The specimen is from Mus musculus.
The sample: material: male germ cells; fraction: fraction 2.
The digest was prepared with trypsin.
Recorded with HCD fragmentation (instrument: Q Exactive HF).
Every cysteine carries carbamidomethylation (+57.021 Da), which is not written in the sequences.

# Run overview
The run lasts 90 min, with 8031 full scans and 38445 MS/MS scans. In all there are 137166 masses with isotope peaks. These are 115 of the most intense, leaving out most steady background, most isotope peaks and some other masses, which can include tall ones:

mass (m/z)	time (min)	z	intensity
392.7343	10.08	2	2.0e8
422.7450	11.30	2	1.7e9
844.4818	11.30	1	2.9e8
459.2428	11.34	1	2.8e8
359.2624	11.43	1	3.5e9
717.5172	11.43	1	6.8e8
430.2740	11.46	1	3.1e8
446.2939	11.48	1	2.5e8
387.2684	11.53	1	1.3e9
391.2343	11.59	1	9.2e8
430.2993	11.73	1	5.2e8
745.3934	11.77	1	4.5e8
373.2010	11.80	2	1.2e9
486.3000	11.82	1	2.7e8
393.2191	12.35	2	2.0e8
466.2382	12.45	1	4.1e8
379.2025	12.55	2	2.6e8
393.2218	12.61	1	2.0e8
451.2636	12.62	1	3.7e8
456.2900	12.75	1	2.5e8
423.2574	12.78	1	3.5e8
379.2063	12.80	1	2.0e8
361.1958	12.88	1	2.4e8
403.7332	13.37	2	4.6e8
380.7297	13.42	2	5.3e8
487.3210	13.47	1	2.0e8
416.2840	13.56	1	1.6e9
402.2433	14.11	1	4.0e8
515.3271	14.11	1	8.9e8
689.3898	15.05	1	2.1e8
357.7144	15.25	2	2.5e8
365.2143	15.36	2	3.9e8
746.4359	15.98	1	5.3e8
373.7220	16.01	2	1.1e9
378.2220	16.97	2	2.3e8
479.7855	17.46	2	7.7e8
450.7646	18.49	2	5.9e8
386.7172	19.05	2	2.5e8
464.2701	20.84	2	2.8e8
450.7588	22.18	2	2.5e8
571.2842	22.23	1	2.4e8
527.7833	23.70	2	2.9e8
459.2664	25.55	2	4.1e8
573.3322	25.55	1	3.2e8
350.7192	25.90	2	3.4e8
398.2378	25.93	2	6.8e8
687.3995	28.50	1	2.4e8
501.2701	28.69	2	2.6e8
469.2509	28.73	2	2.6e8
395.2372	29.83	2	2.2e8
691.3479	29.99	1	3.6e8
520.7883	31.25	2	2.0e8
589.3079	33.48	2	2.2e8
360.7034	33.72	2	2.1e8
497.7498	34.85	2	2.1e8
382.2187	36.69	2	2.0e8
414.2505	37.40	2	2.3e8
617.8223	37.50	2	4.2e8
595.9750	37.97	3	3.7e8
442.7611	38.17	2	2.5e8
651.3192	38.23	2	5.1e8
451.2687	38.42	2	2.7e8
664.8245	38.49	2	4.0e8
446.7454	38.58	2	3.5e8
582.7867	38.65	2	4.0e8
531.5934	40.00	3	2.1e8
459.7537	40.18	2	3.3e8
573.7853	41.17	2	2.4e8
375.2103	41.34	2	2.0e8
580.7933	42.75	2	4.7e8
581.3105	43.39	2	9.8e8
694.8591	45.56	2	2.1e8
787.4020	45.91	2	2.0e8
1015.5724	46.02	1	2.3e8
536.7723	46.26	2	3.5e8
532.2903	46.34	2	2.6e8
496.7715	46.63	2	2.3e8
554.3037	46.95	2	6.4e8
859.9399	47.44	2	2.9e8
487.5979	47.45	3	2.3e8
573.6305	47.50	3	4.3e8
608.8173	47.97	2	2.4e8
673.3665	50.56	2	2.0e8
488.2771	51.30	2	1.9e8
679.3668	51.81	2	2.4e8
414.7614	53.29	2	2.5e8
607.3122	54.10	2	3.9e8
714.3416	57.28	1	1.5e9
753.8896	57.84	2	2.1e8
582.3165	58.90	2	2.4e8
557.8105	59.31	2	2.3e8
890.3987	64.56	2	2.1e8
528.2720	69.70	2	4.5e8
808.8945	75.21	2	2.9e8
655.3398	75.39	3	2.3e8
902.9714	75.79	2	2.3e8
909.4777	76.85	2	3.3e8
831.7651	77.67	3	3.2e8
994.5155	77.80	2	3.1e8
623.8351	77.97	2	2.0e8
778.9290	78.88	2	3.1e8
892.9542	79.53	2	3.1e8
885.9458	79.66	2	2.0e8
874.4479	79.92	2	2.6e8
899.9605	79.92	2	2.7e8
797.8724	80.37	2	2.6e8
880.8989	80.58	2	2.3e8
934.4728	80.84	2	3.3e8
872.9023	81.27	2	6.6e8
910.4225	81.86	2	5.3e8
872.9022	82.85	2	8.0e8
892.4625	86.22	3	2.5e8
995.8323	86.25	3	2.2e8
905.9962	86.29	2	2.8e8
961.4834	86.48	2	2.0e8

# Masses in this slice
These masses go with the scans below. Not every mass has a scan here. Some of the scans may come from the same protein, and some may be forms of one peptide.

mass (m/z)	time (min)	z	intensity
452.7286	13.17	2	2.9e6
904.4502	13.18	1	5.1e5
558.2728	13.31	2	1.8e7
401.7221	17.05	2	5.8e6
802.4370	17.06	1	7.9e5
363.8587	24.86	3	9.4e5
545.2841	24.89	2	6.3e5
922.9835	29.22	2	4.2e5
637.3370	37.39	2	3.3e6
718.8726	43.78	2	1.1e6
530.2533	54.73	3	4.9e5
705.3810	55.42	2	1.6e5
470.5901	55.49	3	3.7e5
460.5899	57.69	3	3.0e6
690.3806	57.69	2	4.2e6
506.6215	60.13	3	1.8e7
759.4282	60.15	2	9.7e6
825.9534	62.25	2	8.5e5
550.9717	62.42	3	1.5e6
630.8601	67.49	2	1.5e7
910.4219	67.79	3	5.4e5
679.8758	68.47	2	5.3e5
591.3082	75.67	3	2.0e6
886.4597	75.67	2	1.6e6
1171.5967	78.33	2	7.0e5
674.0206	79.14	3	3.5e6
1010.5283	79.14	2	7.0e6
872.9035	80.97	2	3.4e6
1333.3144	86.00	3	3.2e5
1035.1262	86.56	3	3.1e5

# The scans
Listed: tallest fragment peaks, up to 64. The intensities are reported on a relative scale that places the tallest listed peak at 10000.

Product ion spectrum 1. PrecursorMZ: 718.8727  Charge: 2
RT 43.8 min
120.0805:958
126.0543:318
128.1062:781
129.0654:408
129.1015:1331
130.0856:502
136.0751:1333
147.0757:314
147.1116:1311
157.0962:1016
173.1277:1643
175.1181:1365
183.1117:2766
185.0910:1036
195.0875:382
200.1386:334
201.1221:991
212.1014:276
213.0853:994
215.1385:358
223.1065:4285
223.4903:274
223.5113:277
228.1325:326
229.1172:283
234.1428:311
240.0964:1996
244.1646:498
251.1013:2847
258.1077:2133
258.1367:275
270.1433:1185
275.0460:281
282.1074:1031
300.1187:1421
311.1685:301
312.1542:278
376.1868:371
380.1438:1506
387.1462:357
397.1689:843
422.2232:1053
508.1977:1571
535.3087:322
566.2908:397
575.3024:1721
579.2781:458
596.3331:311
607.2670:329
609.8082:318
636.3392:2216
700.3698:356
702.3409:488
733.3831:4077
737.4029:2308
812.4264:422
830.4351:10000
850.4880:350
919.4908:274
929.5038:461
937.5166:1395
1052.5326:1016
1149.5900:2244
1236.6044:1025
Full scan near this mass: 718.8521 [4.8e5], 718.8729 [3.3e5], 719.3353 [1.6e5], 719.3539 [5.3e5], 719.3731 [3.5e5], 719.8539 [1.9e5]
Best hit: VTSPDSLTTITSSK (prob. 0.99)
Assigned peaks: 129.10 y1-18 | 130.09 y1-17 | 147.11 y1 | 173.13 a2 | 183.11 b2-18 | 201.12 b2 | 234.14 y2 | 270.14 b3-18 | 282.11 internal SPD-18 | 300.12 internal SPD | 422.22 y4 | 535.31 y5 | 566.29 y11-18^2 | 575.30 y11^2 | 609.81 y12-18^2 | 737.40 y7 | 850.49 y8 | 937.52 y9 | 1052.53 y10 | 1149.59 y11
Further peaks fit a co-eluting peptide: SYEQVPPPGFTSK (2+, m/z 718.85): 251.10 b2 | 380.14 b3 | 607.27 b5 | 733.38 y7 | 830.44 y8 | 929.50 y9

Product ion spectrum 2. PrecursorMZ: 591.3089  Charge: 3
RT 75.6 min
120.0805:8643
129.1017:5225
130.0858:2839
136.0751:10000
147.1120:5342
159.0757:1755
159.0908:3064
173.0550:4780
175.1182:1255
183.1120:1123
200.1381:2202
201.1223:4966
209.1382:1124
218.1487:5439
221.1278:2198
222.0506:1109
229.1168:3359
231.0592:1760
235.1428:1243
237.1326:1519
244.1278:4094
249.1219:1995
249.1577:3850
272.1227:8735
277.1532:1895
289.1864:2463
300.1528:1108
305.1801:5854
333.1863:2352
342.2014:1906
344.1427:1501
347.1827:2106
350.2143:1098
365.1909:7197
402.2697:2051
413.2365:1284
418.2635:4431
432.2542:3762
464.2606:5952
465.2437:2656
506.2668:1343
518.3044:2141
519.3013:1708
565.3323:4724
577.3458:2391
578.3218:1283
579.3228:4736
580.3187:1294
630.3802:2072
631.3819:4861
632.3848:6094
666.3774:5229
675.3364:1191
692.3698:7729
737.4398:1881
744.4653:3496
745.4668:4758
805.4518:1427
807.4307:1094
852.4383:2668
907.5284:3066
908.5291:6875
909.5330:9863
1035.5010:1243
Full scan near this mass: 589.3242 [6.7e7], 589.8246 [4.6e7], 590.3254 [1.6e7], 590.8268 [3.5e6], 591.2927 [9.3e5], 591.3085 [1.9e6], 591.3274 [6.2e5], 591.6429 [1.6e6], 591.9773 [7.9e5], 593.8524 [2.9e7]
Best hit: NLHVIDLDDATFLSAK (prob. 0.99)
Assigned peaks: 120.08 imm F | 129.10 y1-18 | 130.09 y1-17 | 147.11 y1 | 200.14 a2 | 201.12 y2-17 | 218.15 y2 | 305.18 y3 | 342.20 internal IDL | 344.14 internal DLD | 347.18 b3-18 | 350.21 internal LHV | 365.19 b3 | 418.26 y4 | 464.26 b4 | 465.24 internal HVID | 565.33 y5 | 577.35 b5 | 666.38 y6 | 675.34 b6-17 | 692.37 b6 | 805.45 b7 | 852.44 y8 | 1035.50 b9

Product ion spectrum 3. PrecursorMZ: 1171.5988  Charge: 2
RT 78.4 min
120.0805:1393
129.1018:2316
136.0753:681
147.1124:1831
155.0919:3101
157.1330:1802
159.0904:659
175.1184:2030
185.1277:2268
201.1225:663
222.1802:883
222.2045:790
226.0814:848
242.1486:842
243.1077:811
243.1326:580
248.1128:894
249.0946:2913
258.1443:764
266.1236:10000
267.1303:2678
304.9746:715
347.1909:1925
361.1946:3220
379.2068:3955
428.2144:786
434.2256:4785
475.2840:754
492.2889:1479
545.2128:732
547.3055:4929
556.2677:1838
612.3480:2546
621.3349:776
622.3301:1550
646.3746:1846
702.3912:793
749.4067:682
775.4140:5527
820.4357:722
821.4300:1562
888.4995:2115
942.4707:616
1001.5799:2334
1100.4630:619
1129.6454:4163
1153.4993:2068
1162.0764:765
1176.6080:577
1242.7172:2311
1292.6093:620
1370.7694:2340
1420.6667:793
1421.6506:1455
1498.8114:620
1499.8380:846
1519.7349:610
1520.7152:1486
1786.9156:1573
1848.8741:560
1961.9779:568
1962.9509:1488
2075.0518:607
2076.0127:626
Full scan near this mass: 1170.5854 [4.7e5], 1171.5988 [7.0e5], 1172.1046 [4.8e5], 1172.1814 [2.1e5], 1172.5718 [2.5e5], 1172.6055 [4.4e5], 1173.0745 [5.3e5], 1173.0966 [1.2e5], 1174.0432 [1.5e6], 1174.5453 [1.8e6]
Best hit: ALENQCQQQIQLIEVLSAEK (prob. 0.99)
Assigned peaks: 129.10 y1-18 | 147.11 y1 | 157.13 a2 | 185.13 b2 | 258.14 y2-18 | 347.19 y3 | 428.21 b4 | 434.23 y4 | 545.21 internal QCQQ | 547.31 y5 | 556.27 b5 | 646.37 y6 | 775.41 y7 | 888.50 y8 | 1001.58 y9 | 1100.46 b9 | 1129.65 y10 | 1242.72 y11 | 1370.77 y12 | 1498.81 y13 | 1786.92 y15

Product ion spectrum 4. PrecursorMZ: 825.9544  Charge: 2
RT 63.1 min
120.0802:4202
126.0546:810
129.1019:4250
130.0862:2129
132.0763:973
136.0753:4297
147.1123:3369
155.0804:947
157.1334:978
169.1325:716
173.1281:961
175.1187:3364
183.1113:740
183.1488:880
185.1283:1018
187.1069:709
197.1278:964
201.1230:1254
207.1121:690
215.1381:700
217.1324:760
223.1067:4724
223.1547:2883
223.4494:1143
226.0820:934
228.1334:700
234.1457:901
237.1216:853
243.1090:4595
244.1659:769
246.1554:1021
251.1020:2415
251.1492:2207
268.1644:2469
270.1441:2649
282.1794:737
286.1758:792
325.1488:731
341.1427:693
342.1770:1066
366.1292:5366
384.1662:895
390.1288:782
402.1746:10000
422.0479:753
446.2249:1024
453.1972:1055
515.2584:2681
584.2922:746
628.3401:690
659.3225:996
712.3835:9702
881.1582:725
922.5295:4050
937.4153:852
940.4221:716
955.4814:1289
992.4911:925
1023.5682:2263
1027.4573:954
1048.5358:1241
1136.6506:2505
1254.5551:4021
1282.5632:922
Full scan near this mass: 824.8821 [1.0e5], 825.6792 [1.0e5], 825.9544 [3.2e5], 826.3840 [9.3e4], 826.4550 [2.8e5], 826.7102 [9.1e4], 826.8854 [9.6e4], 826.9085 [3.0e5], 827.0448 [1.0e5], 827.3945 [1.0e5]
Best hit: TYHILTPLPPEELK (prob. 0.90)
Assigned peaks: 129.10 y1-18 | 130.09 y1-17 | 136.08 imm Y | 147.11 y1 | 237.12 a2 | 384.17 b3-18 | 402.17 b3 | 453.20 internal PPEE | 515.26 b4 | 628.34 b5 | 712.38 y6 | 1023.57 y9 | 1136.65 y10

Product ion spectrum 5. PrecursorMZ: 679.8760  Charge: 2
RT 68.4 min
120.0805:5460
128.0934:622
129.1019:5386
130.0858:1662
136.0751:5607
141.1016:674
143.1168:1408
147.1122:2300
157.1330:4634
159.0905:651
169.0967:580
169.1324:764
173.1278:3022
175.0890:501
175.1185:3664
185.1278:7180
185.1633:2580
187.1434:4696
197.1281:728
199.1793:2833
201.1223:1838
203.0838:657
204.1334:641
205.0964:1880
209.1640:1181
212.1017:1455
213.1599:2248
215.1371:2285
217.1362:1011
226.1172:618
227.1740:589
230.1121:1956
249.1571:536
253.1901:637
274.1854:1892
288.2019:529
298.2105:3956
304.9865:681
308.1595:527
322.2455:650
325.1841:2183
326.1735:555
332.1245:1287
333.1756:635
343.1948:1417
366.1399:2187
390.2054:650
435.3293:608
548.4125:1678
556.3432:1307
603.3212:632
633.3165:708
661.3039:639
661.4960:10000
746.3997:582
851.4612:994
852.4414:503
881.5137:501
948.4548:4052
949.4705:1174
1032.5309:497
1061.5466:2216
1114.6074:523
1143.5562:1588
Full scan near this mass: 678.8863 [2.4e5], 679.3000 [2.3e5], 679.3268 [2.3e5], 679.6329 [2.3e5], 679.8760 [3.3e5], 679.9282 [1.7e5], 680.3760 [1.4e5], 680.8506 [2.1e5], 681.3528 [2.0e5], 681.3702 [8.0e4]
Best hit: ALLISDLSNVEGK (prob. 0.99)
Assigned peaks: 129.10 y1-18 | 130.09 y1-17 | 147.11 y1 | 157.13 a2 | 185.13 b2 | 204.13 y2 | 298.21 b3 | 308.16 y6-18^2 | 333.18 y3 | 633.32 y6 | 746.40 y7 | 948.45 y9 | 1061.55 y10

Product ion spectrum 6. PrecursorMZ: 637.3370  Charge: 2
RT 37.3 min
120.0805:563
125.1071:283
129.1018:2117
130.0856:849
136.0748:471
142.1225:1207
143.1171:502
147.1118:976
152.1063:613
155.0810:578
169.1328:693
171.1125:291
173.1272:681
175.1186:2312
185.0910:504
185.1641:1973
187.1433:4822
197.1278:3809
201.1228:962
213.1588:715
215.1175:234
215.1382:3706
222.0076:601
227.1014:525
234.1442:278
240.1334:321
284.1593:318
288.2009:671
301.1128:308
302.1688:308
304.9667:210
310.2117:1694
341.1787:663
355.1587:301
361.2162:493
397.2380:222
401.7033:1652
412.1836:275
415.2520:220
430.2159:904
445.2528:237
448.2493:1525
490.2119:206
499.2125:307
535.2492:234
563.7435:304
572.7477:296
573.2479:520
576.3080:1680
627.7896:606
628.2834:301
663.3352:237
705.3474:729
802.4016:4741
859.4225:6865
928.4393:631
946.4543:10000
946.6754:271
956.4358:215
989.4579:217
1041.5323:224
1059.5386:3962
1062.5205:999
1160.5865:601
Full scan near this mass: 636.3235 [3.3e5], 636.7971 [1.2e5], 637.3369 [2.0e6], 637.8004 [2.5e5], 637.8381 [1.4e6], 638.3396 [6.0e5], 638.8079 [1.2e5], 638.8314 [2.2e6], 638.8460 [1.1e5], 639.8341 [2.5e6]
Best hit: no reliable match

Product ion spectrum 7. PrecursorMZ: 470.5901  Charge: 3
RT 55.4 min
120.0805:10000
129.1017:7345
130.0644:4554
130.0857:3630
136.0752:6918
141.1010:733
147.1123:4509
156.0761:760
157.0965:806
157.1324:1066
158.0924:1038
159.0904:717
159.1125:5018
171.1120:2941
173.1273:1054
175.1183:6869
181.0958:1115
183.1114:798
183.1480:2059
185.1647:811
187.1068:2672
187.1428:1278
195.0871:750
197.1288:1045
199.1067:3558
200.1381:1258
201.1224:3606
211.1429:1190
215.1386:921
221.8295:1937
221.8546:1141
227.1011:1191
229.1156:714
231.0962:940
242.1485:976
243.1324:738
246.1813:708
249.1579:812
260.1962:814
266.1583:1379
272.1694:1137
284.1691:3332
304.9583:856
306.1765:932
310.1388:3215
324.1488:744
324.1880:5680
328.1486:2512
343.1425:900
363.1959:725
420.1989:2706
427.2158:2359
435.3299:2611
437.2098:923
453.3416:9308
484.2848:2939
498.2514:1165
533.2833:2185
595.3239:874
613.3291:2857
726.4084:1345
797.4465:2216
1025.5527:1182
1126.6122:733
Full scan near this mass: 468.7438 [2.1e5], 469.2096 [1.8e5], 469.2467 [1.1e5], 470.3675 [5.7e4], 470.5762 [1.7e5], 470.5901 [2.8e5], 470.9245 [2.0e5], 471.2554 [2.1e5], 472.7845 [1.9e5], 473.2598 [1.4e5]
Best hit: VSPTEVALESLHK (prob. 0.99)
Assigned peaks: 129.10 y1-18 | 130.09 y1-17 | 147.11 y1 | 159.11 a2 | 187.11 b2 | 266.16 y2-18 | 284.17 y2 | 310.14 internal PTE-18 | 328.15 internal PTE | 427.22 internal PTEV | 484.28 y4 | 498.25 internal PTEVA | 595.32 y5-18 | 613.33 b6 | 726.41 y6 | 797.45 b8 | 1025.55 y9 | 1126.61 b11

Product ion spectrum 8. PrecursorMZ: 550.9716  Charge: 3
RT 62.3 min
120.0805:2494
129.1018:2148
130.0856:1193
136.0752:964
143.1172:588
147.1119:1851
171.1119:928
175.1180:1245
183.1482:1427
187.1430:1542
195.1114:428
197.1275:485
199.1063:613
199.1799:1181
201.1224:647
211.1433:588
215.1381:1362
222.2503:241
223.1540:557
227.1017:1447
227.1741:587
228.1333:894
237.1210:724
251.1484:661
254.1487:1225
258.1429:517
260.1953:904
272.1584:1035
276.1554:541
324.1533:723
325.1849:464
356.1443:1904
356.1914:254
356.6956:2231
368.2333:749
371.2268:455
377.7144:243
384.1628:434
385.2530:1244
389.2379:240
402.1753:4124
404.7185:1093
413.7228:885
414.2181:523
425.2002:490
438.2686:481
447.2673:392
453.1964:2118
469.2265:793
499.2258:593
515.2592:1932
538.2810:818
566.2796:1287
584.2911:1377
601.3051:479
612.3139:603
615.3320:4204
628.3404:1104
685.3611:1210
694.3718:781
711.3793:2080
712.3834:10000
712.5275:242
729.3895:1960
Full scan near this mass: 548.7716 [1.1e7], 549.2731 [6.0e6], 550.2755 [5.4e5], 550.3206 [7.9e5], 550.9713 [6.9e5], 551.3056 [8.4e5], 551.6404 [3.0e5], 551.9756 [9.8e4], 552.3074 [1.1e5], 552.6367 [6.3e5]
The same neutral mass as scan 4, in a different charge state. Shared peaks include that scan's b3, b4, b5, y1 and y6.
Best hit: TYHILTPLPPEELK (prob. 0.99)
Assigned peaks: 129.10 y1-18 | 130.09 y1-17 | 136.08 imm Y | 147.11 y1 | 171.11 internal TP-28 | 183.15 internal PL-28 | 187.14 internal LT-28 | 195.11 internal PP | 197.13 internal LT-18 | 199.11 internal TP | 199.18 internal IL-28 | 211.14 internal PL | 215.14 internal LT | 223.15 internal HI-28 | 227.10 internal PE | 227.17 internal IL | 237.12 a2 | 251.15 internal HI | 260.20 y2 | 324.15 internal PPE | 356.14 internal PEE | 356.19 b6-18^2 | 356.70 y6^2 | 371.23 y3-18 | 384.16 b3-18 | 389.24 y3 | 402.18 b3 | 404.72 b7-18^2 | 413.72 b7^2 | 453.20 internal PPEE | 469.23 internal PEEL | 515.26 b4 | 566.28 internal PPEEL | 615.33 y5 | 628.34 b5 | 694.37 y6-18 | 711.38 b6-18 | 712.38 y6 | 729.39 b6

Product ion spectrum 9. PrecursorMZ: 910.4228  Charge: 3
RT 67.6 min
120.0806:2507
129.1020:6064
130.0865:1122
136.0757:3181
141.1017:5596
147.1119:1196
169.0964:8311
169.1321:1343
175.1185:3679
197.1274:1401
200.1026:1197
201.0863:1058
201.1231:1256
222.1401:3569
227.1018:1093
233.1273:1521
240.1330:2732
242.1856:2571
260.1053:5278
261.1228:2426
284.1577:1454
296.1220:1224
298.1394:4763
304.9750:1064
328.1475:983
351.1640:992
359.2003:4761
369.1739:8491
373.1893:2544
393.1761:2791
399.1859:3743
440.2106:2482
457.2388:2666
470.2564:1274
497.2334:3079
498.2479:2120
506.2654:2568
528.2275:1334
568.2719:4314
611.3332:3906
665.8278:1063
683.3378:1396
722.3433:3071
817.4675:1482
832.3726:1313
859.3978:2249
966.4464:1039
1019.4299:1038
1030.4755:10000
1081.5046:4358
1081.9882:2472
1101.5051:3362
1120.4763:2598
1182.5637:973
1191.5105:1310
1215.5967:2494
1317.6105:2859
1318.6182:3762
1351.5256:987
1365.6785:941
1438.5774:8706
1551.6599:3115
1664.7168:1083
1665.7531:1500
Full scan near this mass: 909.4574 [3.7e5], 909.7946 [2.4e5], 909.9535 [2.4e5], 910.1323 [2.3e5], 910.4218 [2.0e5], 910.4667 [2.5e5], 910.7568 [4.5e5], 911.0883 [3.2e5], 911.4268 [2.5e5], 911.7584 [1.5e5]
Best hit: APAEAQPVSDVLISCATCHSEFPSR (prob. 0.99)
Assigned peaks: 120.08 imm F | 141.10 a2 | 169.10 b2 | 169.13 internal PV-28 | 175.12 y1 | 197.13 internal PV | 200.10 internal AQ | 201.09 internal AE | 201.12 internal IS | 240.13 b3 | 284.16 internal PVS | 298.14 internal PAE | 351.16 b4-18 | 359.20 y3 | 369.17 b4 | 399.19 internal PVSD | 440.21 b5 | 497.23 internal PAEAQ | 506.27 y4 | 568.27 b6 | 611.33 internal PVSDVL | 722.34 y6 | 859.40 y7 | 966.45 b10 | 1019.43 y8 | 1081.50 y19^2 | 1120.48 y9 | 1191.51 y10 | 1438.58 y12 | 1551.66 y13

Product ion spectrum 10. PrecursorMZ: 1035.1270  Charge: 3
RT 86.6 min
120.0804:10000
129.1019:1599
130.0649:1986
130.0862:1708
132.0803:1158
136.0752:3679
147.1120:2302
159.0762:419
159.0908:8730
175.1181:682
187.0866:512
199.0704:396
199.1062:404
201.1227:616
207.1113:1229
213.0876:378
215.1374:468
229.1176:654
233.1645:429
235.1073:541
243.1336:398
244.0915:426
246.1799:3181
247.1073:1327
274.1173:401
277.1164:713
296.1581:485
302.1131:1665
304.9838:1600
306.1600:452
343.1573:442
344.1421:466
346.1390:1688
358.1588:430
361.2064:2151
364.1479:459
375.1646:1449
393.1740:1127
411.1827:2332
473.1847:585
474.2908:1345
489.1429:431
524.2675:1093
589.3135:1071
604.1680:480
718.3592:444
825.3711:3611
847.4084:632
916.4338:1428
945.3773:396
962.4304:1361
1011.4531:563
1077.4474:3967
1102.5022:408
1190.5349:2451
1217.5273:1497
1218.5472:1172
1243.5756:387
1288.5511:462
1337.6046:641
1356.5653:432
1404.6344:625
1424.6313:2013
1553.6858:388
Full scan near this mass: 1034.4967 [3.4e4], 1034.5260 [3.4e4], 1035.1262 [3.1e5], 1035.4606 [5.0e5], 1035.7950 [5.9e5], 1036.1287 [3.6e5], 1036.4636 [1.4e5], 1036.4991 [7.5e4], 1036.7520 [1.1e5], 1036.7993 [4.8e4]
Best hit: YTQPPTDLWDWFESFLDDEEDLDVK (prob. 0.99)
Assigned peaks: 120.08 imm F | 129.10 y1-18 | 130.09 y1-17 | 136.08 imm Y | 147.11 y1 | 159.09 imm W | 199.11 internal PT | 201.12 internal DL-28 | 207.11 internal SF-28 | 229.12 internal DL | 235.11 internal SF | 246.18 y2 | 247.11 b2-18 | 274.12 internal WD-28 | 277.12 internal FE | 296.16 internal PPT | 302.11 internal WD | 344.14 internal LDD | 346.14 internal FES-18 | 358.16 internal EDL | 361.21 y3 | 364.15 internal FES | 375.16 b3-18 | 393.17 b3 | 411.18 internal PPTD | 473.18 internal LDDE | 474.29 y4 | 489.14 internal DDEE | 524.27 internal PPTDL | 589.31 y5 | 718.36 y6 | 847.41 y7 | 916.43 b8 | 962.43 y8 | 1077.45 y9 | 1102.50 b9 | 1190.53 y10 | 1217.53 b10 | 1337.60 y11 | 1424.63 y12 | 1553.69 y13

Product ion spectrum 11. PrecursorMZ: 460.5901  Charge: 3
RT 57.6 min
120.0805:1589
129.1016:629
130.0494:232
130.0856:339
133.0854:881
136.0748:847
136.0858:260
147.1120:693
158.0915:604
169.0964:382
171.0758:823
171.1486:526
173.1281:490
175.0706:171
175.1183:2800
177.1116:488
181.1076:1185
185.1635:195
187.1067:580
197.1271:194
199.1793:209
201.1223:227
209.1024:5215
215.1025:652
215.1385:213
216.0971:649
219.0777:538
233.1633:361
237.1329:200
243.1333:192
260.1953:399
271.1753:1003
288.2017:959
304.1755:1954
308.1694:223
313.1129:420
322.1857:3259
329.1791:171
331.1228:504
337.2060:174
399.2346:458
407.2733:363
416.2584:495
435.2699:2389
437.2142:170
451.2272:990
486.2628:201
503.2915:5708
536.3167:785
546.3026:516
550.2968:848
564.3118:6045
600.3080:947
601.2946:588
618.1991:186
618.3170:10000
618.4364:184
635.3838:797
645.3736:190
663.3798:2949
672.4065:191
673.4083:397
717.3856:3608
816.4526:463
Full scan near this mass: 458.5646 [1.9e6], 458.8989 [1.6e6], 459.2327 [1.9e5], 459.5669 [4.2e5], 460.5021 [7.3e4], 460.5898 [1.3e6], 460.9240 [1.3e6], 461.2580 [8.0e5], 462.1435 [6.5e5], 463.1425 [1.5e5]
Best hit: HAILEVVDSQLR (prob. 0.99)
Assigned peaks: 158.09 y1-17 | 175.12 y1 | 181.11 a2 | 187.11 internal VD-28 | 209.10 b2 | 215.10 internal VD | 215.14 internal LE-28 | 216.10 internal SQ | 243.13 internal LE | 271.18 y2-17 | 288.20 y2 | 304.18 b3-18 | 313.11 internal DSQ-18 | 322.19 b3 | 329.18 internal SQL | 331.12 internal DSQ | 399.23 y3-17 | 407.27 a4 | 416.26 y3 | 435.27 b4 | 486.26 y4-17 | 503.29 y4 | 536.32 a5 | 546.30 b5-18 | 564.31 b5 | 600.31 y5-18 | 601.29 y5-17 | 618.32 y5 | 635.38 a6 | 645.37 b6-18 | 663.38 b6 | 717.39 y6 | 816.45 y7

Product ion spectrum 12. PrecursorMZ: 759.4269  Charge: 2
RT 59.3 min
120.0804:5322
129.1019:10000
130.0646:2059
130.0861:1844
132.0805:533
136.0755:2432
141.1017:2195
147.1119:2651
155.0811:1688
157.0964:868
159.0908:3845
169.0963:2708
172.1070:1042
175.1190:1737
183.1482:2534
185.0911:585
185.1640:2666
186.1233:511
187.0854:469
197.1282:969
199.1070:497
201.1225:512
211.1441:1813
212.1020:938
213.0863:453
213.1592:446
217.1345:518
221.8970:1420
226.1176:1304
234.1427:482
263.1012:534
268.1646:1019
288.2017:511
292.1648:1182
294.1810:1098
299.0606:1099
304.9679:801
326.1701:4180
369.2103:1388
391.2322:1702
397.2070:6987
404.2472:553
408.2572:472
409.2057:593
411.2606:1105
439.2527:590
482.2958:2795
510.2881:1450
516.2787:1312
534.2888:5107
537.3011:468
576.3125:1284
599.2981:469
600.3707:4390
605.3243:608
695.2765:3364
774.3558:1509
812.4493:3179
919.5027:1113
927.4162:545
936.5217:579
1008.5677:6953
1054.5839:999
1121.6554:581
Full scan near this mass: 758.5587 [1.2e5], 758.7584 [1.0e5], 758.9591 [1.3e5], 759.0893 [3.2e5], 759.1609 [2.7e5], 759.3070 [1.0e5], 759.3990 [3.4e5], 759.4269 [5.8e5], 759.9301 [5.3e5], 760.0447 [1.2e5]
Best hit: APLDIPVPDPVKEK (prob. 0.99)
Assigned peaks: 129.10 y1-18 | 130.09 y1-17 | 141.10 a2 | 147.11 y1 | 169.10 b2 | 294.18 internal PVP | 326.17 internal PLD | 369.21 a4 | 397.21 b4 | 404.25 y3 | 409.21 internal PVPD | 439.25 internal PLDI | 482.30 a5 | 510.29 b5 | 537.30 internal PDPVK | 600.37 y5 | 605.32 internal PVPDPV | 812.45 y7 | 1008.57 y9 | 1121.66 y10

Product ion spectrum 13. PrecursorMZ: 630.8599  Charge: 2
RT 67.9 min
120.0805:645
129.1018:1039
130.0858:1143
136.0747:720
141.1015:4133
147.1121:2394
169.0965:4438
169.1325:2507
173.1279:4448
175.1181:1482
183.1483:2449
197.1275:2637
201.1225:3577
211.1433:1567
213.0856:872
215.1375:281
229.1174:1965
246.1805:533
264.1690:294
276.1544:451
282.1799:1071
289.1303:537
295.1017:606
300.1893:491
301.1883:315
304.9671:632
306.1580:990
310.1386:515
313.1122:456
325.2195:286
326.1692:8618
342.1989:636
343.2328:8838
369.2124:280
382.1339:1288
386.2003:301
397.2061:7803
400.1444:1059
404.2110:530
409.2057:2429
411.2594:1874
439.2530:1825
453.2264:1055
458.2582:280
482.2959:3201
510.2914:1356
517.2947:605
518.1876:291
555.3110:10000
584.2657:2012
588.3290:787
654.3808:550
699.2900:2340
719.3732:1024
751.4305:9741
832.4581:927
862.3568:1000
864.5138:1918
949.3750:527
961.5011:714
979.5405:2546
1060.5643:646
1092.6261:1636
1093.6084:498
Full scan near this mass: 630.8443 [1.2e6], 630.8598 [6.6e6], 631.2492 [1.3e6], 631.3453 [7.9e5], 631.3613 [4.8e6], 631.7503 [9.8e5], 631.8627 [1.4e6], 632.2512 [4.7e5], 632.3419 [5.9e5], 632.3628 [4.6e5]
Against scan 12, the neutral mass is about 257.13 Da lighter. Recurring here: scan 12's b2, b4, b5 and y1. Moved by the same mass: that scan's y5 to 343.23 (y3 here), y7 to 555.31 (y5 here), y9 to 751.43 (y7 here), y10 to 864.51 (y8 here).
Best hit: APLDIPVPDPVK (prob. 0.99)
Assigned peaks: 129.10 y1-18 | 130.09 y1-17 | 141.10 a2 | 147.11 y1 | 169.10 b2 | 169.13 internal PV-28 | 183.15 internal PL-28 | 197.13 internal PV | 211.14 internal PL | 213.09 internal PD | 229.12 internal LD | 246.18 y2 | 264.17 b3-18 | 282.18 b3 | 310.14 internal PDP | 325.22 y3-18 | 326.17 internal PLD | 342.20 internal LDI | 343.23 y3 | 369.21 a4 | 397.21 b4 | 409.21 internal PVPD | 439.25 internal PLDI | 458.26 y4 | 482.30 a5 | 510.29 b5 | 555.31 y5 | 654.38 y6 | 751.43 y7 | 864.51 y8 | 979.54 y9 | 1092.63 y10
Further peaks fit a co-eluting peptide: SIVELMAIQEK (2+, m/z 630.84): 201.12 b2 | 276.15 y2 | 300.19 b3 | 404.21 y3 | 517.29 y4 | 588.33 y5 | 719.37 y6 | 832.46 y7 | 961.50 y8 | 1060.56 y9

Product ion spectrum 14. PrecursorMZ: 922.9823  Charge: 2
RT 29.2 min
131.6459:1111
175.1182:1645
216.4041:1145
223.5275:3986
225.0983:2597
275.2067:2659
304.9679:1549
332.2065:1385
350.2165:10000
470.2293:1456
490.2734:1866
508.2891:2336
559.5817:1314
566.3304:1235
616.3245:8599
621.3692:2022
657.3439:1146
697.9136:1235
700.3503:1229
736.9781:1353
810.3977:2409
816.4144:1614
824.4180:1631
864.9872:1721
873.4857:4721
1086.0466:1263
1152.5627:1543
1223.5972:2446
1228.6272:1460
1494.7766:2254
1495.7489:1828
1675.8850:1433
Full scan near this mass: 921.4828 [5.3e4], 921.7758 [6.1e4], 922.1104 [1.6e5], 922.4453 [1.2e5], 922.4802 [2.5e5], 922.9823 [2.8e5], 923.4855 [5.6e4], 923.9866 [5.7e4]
Best hit: LVHSALANLDGHPEDKK isolated at M+1 (prob. 0.99)
Assigned peaks: 225.10 internal HS | 275.21 y2 | 332.21 b3-18 | 350.22 b3 | 490.27 b5-18 | 508.29 b5 | 616.32 y5 | 621.37 b6 | 810.40 y7 | 816.41 y15^2 | 1152.56 y10 | 1223.60 y11 | 1228.63 b12 | 1494.78 y14

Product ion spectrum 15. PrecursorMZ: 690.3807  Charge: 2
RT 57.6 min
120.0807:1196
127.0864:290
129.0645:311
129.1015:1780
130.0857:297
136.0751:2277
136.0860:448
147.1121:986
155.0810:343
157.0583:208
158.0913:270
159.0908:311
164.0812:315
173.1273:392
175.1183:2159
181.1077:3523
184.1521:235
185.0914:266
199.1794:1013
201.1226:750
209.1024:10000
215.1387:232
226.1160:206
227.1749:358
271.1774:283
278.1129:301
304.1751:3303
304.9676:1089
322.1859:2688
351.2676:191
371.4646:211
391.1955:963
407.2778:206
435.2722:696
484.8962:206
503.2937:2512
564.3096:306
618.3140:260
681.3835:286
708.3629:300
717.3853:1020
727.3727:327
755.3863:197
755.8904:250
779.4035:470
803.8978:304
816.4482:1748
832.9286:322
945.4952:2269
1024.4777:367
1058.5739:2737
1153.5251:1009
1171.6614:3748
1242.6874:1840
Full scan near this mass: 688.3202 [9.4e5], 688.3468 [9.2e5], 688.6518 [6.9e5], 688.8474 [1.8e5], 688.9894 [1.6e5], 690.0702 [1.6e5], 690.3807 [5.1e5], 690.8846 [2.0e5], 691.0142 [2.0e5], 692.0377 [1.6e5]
Same neutral mass as scan 11, at another charge and at about the same time. Shared peaks include that scan's b3, b4, b5, y1, y4, y5, y6 and y7.
Best hit: HAILEVVDSQLR (prob. 0.99)
Assigned peaks: 158.09 y1-17 | 175.12 y1 | 181.11 a2 | 199.18 internal IL-28 | 209.10 b2 | 227.17 internal IL | 271.18 y2-17 | 304.18 b3-18 | 322.19 b3 | 407.28 a4 | 435.27 b4 | 503.29 y4 | 564.31 b5 | 618.31 y5 | 681.38 p-18^2 | 717.39 y6 | 816.45 y7 | 945.50 y8 | 1058.57 y9 | 1171.66 y10 | 1242.69 y11

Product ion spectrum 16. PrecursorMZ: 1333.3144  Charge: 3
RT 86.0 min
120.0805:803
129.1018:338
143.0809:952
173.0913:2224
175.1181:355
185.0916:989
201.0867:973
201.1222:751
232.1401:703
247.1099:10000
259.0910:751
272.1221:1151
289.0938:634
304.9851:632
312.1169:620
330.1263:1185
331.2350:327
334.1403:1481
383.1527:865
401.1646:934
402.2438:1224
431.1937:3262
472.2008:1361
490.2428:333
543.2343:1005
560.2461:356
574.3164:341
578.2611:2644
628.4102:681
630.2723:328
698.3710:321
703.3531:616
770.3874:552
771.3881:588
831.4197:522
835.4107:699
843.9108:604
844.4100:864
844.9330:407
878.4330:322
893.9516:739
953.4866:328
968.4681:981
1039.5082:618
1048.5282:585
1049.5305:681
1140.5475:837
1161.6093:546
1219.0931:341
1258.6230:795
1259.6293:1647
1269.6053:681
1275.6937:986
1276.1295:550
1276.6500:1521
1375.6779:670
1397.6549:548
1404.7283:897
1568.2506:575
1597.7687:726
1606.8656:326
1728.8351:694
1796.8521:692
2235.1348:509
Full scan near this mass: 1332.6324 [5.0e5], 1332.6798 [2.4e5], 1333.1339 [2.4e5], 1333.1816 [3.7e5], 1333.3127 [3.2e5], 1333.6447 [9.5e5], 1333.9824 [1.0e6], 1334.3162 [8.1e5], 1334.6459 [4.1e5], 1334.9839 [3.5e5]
Best hit: AAEEAASSFSGLQAQLAQAEQLAQSLQETAHQEQDALK (prob. 0.90)
Assigned peaks: 120.08 imm F | 129.10 y1-18 | 143.08 b2 | 272.12 b3 | 312.12 internal AEE-18 | 330.13 internal AEE | 331.24 y3 | 383.15 b4-18 | 401.16 b4 | 472.20 b5 | 543.23 b6 | 574.32 y5 | 630.27 b7 | 703.35 y6 | 831.42 y7 | 968.47 y8 | 1039.51 y9 | 1140.55 y10 | 1219.09 y22^2 | 1269.61 y11 | 1397.65 y12 | 1597.77 y14 | 1796.85 y16

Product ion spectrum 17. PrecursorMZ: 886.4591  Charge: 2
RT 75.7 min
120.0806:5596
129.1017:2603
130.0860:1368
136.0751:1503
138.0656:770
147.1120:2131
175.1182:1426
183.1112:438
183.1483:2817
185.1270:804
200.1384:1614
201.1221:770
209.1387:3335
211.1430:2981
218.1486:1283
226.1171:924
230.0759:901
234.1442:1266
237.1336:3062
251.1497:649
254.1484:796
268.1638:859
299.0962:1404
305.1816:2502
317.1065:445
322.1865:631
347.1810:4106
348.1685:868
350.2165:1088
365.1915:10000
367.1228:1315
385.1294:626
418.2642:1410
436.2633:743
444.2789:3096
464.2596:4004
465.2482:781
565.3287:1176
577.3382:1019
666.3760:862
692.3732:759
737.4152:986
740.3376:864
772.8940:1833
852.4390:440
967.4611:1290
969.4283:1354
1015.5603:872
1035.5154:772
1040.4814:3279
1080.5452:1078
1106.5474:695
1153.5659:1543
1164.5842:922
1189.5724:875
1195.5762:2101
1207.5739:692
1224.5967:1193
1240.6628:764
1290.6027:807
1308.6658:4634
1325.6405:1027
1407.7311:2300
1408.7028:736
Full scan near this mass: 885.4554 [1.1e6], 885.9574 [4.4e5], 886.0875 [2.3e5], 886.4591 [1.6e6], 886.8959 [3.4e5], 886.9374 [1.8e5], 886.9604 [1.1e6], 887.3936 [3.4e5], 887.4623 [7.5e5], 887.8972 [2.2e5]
The same neutral mass as scan 2, at another charge and at about the same time. Recurring here: scan 2's b9, y1, y2, y3, y4, y5, y6 and y8.
Best hit: NLHVIDLDDATFLSAK (prob. 0.99)
Assigned peaks: 120.08 imm F | 129.10 y1-18 | 130.09 y1-17 | 147.11 y1 | 200.14 a2 | 201.12 y2-17 | 209.14 internal HV-28 | 218.15 y2 | 237.13 internal HV | 251.15 internal LH | 305.18 y3 | 347.18 b3-18 | 348.17 b3-17 | 350.22 internal LHV | 365.19 b3 | 418.26 y4 | 436.26 a4 | 464.26 b4 | 565.33 y5 | 577.34 b5 | 666.38 y6 | 692.37 b6 | 737.42 y7 | 772.89 y14^2 | 852.44 y8 | 967.46 y9 | 1035.52 b9 | 1080.55 y10 | 1106.55 b10 | 1189.57 b11-18 | 1195.58 y11 | 1207.57 b11 | 1308.67 y12 | 1407.73 y13
Further peaks fit a co-eluting peptide: DNSMTAIATQASMEFR (2+, m/z 886.89): 175.12 y1 | 230.08 b2 | 317.11 b3 | 322.19 y2 | 740.34 y6 | 1040.48 y9 | 1153.57 y10 | 1224.60 y11 | 1325.64 y12

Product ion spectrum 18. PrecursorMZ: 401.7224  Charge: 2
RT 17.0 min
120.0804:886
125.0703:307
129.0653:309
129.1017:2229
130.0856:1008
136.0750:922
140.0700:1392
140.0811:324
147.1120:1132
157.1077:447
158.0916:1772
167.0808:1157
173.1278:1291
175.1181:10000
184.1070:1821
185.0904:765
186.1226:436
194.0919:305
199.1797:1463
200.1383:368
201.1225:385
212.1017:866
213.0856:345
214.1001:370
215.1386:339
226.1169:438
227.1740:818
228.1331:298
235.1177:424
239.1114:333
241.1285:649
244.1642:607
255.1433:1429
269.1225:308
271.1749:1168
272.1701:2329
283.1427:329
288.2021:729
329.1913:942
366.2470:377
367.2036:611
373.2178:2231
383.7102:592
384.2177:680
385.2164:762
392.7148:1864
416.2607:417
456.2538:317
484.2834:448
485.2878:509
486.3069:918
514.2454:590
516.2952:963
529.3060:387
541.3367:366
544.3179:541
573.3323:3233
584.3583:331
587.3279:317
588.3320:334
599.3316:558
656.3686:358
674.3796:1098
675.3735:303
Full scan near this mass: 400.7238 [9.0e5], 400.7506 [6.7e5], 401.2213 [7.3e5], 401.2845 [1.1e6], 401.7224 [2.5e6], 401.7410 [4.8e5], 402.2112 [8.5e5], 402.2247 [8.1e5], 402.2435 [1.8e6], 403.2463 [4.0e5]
Best hit: QTSLTPR (prob. 0.99)
Assigned peaks: 157.11 y1-18 | 158.09 y1-17 | 173.13 internal SL-28 | 175.12 y1 | 201.12 internal SL | 212.10 b2-18 | 213.09 b2-17 | 215.14 internal LT | 255.14 y2-17 | 272.17 y2 | 373.22 y3 | 392.71 p-18^2 | 514.25 b5-17 | 573.33 y5 | 656.37 y6-18 | 674.38 y6

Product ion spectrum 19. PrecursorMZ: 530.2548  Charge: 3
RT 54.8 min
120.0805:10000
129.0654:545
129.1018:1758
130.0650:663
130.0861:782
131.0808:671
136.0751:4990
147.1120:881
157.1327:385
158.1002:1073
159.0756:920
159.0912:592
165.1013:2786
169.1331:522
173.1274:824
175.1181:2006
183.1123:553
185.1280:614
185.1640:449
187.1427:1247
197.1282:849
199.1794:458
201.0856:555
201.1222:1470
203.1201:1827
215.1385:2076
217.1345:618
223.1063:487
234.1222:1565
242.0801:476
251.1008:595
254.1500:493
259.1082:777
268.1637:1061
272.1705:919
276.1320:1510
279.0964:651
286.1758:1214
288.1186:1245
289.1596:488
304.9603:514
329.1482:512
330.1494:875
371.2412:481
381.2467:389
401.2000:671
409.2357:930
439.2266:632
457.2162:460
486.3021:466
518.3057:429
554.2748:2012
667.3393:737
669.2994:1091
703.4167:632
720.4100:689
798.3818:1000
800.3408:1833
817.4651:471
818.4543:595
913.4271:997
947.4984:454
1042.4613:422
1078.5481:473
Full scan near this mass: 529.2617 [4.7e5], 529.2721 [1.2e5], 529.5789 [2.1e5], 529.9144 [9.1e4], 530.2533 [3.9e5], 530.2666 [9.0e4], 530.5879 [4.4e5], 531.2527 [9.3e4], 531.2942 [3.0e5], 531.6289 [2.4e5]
Best hit: FQLSAEIMDHQNR (prob. 0.99)
Assigned peaks: 120.08 imm F | 175.12 y1 | 259.11 b2-17 | 276.13 b2 | 288.12 internal SAE | 289.16 y2 | 401.20 internal LSAE | 457.22 y7^2 | 554.27 y4 | 669.30 y5 | 800.34 y6 | 913.43 y7 | 1042.46 y8

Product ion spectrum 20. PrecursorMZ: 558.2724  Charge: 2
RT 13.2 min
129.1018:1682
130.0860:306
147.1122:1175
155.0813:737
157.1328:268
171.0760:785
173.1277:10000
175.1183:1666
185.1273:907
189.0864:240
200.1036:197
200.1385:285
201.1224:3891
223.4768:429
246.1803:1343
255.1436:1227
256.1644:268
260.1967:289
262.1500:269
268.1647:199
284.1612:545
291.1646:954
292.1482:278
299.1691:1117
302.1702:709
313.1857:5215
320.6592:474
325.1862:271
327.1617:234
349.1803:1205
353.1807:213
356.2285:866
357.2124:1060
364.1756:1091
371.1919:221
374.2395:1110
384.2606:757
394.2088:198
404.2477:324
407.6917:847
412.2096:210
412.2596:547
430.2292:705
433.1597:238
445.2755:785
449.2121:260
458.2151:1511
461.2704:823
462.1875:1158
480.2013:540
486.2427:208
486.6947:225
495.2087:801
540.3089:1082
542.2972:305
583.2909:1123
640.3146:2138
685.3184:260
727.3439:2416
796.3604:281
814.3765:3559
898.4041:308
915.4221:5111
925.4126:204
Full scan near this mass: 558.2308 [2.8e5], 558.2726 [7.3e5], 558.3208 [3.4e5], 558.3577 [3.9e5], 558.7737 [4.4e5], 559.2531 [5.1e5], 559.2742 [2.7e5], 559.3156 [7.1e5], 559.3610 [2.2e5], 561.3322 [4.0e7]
Best hit: SLTSSGPHSSR (prob. 0.99)
Assigned peaks: 155.08 internal GP | 171.08 internal TS-18 | 173.13 a2 | 175.12 y1 | 189.09 internal TS | 201.12 b2 | 262.15 y2 | 284.16 b3-18 | 292.15 y5^2 | 302.17 b3 | 320.66 y6^2 | 349.18 y3 | 364.18 y7^2 | 371.19 b4-18 | 407.69 y8^2 | 449.21 y9-18^2 | 458.22 y9^2 | 486.24 y4 | 583.29 y5 | 640.31 y6 | 727.34 y7 | 796.36 y8-18 | 814.38 y8 | 898.40 y9-17 | 915.42 y9

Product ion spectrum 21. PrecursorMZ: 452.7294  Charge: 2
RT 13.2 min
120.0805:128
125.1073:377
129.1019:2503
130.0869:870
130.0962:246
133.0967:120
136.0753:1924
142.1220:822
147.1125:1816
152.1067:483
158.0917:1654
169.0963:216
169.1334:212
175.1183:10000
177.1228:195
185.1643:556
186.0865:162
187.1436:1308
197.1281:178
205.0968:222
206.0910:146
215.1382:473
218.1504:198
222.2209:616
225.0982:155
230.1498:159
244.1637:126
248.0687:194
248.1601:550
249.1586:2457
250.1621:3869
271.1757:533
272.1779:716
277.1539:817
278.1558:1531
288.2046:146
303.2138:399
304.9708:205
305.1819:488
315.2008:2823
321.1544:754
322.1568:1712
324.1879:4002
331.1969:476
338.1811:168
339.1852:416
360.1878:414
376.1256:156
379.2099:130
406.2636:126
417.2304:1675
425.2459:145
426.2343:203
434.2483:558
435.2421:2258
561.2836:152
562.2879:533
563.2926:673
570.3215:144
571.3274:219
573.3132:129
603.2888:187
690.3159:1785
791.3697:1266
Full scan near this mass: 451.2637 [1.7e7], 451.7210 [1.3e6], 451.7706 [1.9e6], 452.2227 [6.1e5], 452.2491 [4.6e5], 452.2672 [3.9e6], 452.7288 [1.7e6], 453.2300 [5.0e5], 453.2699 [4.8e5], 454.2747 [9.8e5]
Best hit: LTSCQPAK (prob. 0.99)
Assigned peaks: 129.10 y1-18 | 130.09 y1-17 | 147.11 y1 | 187.14 a2 | 197.13 b2-18 | 215.14 b2 | 218.15 y2 | 315.20 y3 | 425.25 y4-18 | 426.23 y4-17 | 603.29 y5 | 690.32 y6 | 791.37 y7

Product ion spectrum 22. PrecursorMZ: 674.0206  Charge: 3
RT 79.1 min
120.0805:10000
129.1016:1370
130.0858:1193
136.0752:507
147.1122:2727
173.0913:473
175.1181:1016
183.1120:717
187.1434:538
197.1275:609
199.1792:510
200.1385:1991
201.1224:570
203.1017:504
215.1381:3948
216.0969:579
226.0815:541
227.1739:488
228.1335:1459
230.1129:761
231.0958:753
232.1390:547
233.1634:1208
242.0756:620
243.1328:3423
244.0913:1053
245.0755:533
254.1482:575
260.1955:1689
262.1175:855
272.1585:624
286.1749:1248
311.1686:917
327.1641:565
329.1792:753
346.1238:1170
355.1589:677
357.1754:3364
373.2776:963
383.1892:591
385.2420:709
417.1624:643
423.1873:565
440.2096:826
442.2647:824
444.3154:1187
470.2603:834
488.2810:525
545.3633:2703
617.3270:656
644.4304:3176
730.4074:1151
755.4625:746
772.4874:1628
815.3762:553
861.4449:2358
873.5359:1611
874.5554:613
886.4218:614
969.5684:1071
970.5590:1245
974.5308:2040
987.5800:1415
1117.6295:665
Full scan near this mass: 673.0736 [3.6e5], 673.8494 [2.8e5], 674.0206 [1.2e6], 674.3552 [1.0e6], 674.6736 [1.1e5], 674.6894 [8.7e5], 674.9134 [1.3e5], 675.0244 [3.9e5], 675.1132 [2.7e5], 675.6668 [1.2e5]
Best hit: IENLTEDAFNTQVTALIK (prob. 0.99)
Assigned peaks: 120.08 imm F | 129.10 y1-18 | 130.09 y1-17 | 147.11 y1 | 173.09 internal TA | 183.11 internal VT-18 | 187.14 y3^2 | 199.18 internal LI-28 | 200.14 internal NL-28 | 201.12 internal VT | 203.10 internal TE-28 | 215.14 a2 | 216.10 internal NT | 226.08 internal EN-18 | 227.17 internal LI | 228.13 internal NL | 230.11 internal TQ | 231.10 internal TE | 243.13 b2 | 244.09 internal EN | 245.08 internal ED | 254.15 internal VTA-18 | 260.20 y2 | 262.12 internal FN | 272.16 internal VTA | 286.17 internal TAL | 329.18 a3 | 346.12 internal TED | 357.18 b3 | 373.28 y3 | 385.24 internal VTAL | 417.16 internal TEDA | 442.26 a4 | 444.32 y4 | 470.26 b4 | 545.36 y5 | 644.43 y6 | 755.46 y7-17 | 772.49 y7 | 815.38 b7 | 873.54 y8 | 969.57 y9-18 | 970.56 y9-17 | 987.58 y9 | 1117.63 y10-17

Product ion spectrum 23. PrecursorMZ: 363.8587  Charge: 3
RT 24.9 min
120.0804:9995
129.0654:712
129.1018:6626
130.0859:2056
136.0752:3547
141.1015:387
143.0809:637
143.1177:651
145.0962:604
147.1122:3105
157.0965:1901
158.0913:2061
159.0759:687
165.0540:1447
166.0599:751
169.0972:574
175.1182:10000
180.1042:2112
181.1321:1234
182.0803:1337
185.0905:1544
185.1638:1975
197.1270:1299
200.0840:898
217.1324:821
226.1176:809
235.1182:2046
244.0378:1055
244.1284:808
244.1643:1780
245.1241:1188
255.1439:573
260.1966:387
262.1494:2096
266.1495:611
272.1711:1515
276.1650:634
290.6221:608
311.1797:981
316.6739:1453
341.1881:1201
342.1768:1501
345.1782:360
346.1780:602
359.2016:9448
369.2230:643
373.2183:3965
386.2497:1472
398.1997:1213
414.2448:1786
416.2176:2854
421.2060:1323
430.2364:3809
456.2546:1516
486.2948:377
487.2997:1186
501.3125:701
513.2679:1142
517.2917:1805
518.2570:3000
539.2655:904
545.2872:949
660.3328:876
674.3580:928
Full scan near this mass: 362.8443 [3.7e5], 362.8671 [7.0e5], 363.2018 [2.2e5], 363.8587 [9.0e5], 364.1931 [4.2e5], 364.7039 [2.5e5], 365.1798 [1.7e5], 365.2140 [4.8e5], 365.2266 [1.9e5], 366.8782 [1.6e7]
Best hit: ATKDPFAPSR (prob. 0.99)
Assigned peaks: 120.08 imm F | 141.10 internal AP-28 | 145.10 a2 | 157.10 internal PS-28 | 158.09 y1-17 | 169.10 internal AP | 175.12 y1 | 180.10 y3^2 | 185.09 internal PS | 244.13 internal KD | 245.12 y2-17 | 262.15 y2 | 341.19 y3-18 | 342.18 y3-17 | 359.20 y3 | 398.20 b4-18 | 430.24 y4 | 513.27 b5 | 545.29 p^2 | 660.33 b6 | 674.36 y6

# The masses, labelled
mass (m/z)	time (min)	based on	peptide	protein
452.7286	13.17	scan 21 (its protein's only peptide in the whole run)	LTSCQPAK	Nol8 (rests on one peptide)
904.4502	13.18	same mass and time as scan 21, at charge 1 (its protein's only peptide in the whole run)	LTSCQPAK	Nol8 (rests on one peptide)
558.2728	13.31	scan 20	SLTSSGPHSSR	Npat
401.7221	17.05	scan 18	QTSLTPR	Clpx
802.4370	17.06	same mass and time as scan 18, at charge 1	QTSLTPR	Clpx
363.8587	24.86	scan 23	ATKDPFAPSR	Scyl1
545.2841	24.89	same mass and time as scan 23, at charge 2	ATKDPFAPSR	Scyl1
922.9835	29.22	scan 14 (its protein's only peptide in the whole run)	LVHSALANLDGHPEDKK isolated at M+1	Nol8 (rests on one peptide)
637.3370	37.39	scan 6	unassigned	-
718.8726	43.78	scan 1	VTSPDSLTTITSSK	Ddx28
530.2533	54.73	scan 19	FQLSAEIMDHQNR	Fyco1
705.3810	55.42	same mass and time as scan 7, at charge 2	VSPTEVALESLHK	Npat
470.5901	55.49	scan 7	VSPTEVALESLHK	Npat
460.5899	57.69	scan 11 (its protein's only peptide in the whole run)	HAILEVVDSQLR	Aplf (rests on one peptide)
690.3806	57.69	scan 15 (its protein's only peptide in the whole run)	HAILEVVDSQLR	Aplf (rests on one peptide)
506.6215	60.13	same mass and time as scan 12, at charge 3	APLDIPVPDPVKEK	Psme1
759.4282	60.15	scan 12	APLDIPVPDPVKEK	Psme1
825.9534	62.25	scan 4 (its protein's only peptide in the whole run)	TYHILTPLPPEELK	Nol9 (rests on one peptide)
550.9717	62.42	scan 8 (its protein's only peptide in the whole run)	TYHILTPLPPEELK	Nol9 (rests on one peptide)
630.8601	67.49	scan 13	APLDIPVPDPVK	Psme1
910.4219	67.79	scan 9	APAEAQPVSDVLISCATCHSEFPSR	Dnajc21
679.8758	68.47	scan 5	ALLISDLSNVEGK	Nrdc
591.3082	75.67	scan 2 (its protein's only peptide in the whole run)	NLHVIDLDDATFLSAK	Arl14ep (rests on one peptide)
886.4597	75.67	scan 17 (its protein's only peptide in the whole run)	NLHVIDLDDATFLSAK	Arl14ep (rests on one peptide)
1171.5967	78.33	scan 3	ALENQCQQQIQLIEVLSAEK	Fyco1
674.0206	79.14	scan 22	IENLTEDAFNTQVTALIK	Nrdc
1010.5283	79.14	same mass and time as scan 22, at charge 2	IENLTEDAFNTQVTALIK	Nrdc
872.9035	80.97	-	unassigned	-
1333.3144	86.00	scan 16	AAEEAASSFSGLQAQLAQAEQLAQSLQETAHQEQDALK	Fyco1
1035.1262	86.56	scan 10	YTQPPTDLWDWFESFLDDEEDLDVK	Prpf38b

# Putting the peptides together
- Scans 3, 16 and 19: 3 peptides of FYVE and coiled-coil domain-containing protein 1 (Fyco1, Q8VDC1). These scans cover residues 696-715 and 926-976 of its 1437 residues.
- Scans 5 and 22: 2 peptides of Nardilysin (Nrdc, Q8BHG1). These scans cover residues 121-133 and 1017-1034 of its 1161 residues.
- Scans 7 and 20: 2 peptides of Protein NPAT (Npat, Q8BMA5). These scans cover residues 221-231 and 1145-1157 of its 1420 residues.
- Scans 12 and 13: 2 peptides of Proteasome activator complex subunit 1 (Psme1, P97371). These scans cover residues 59-72 of its 249 residues.
- Scans 14 and 21: 2 peptides of Nucleolar protein 8 (Nol8, Q3UHX0). These scans cover residues 606-613 and 760-776 of its 1147 residues.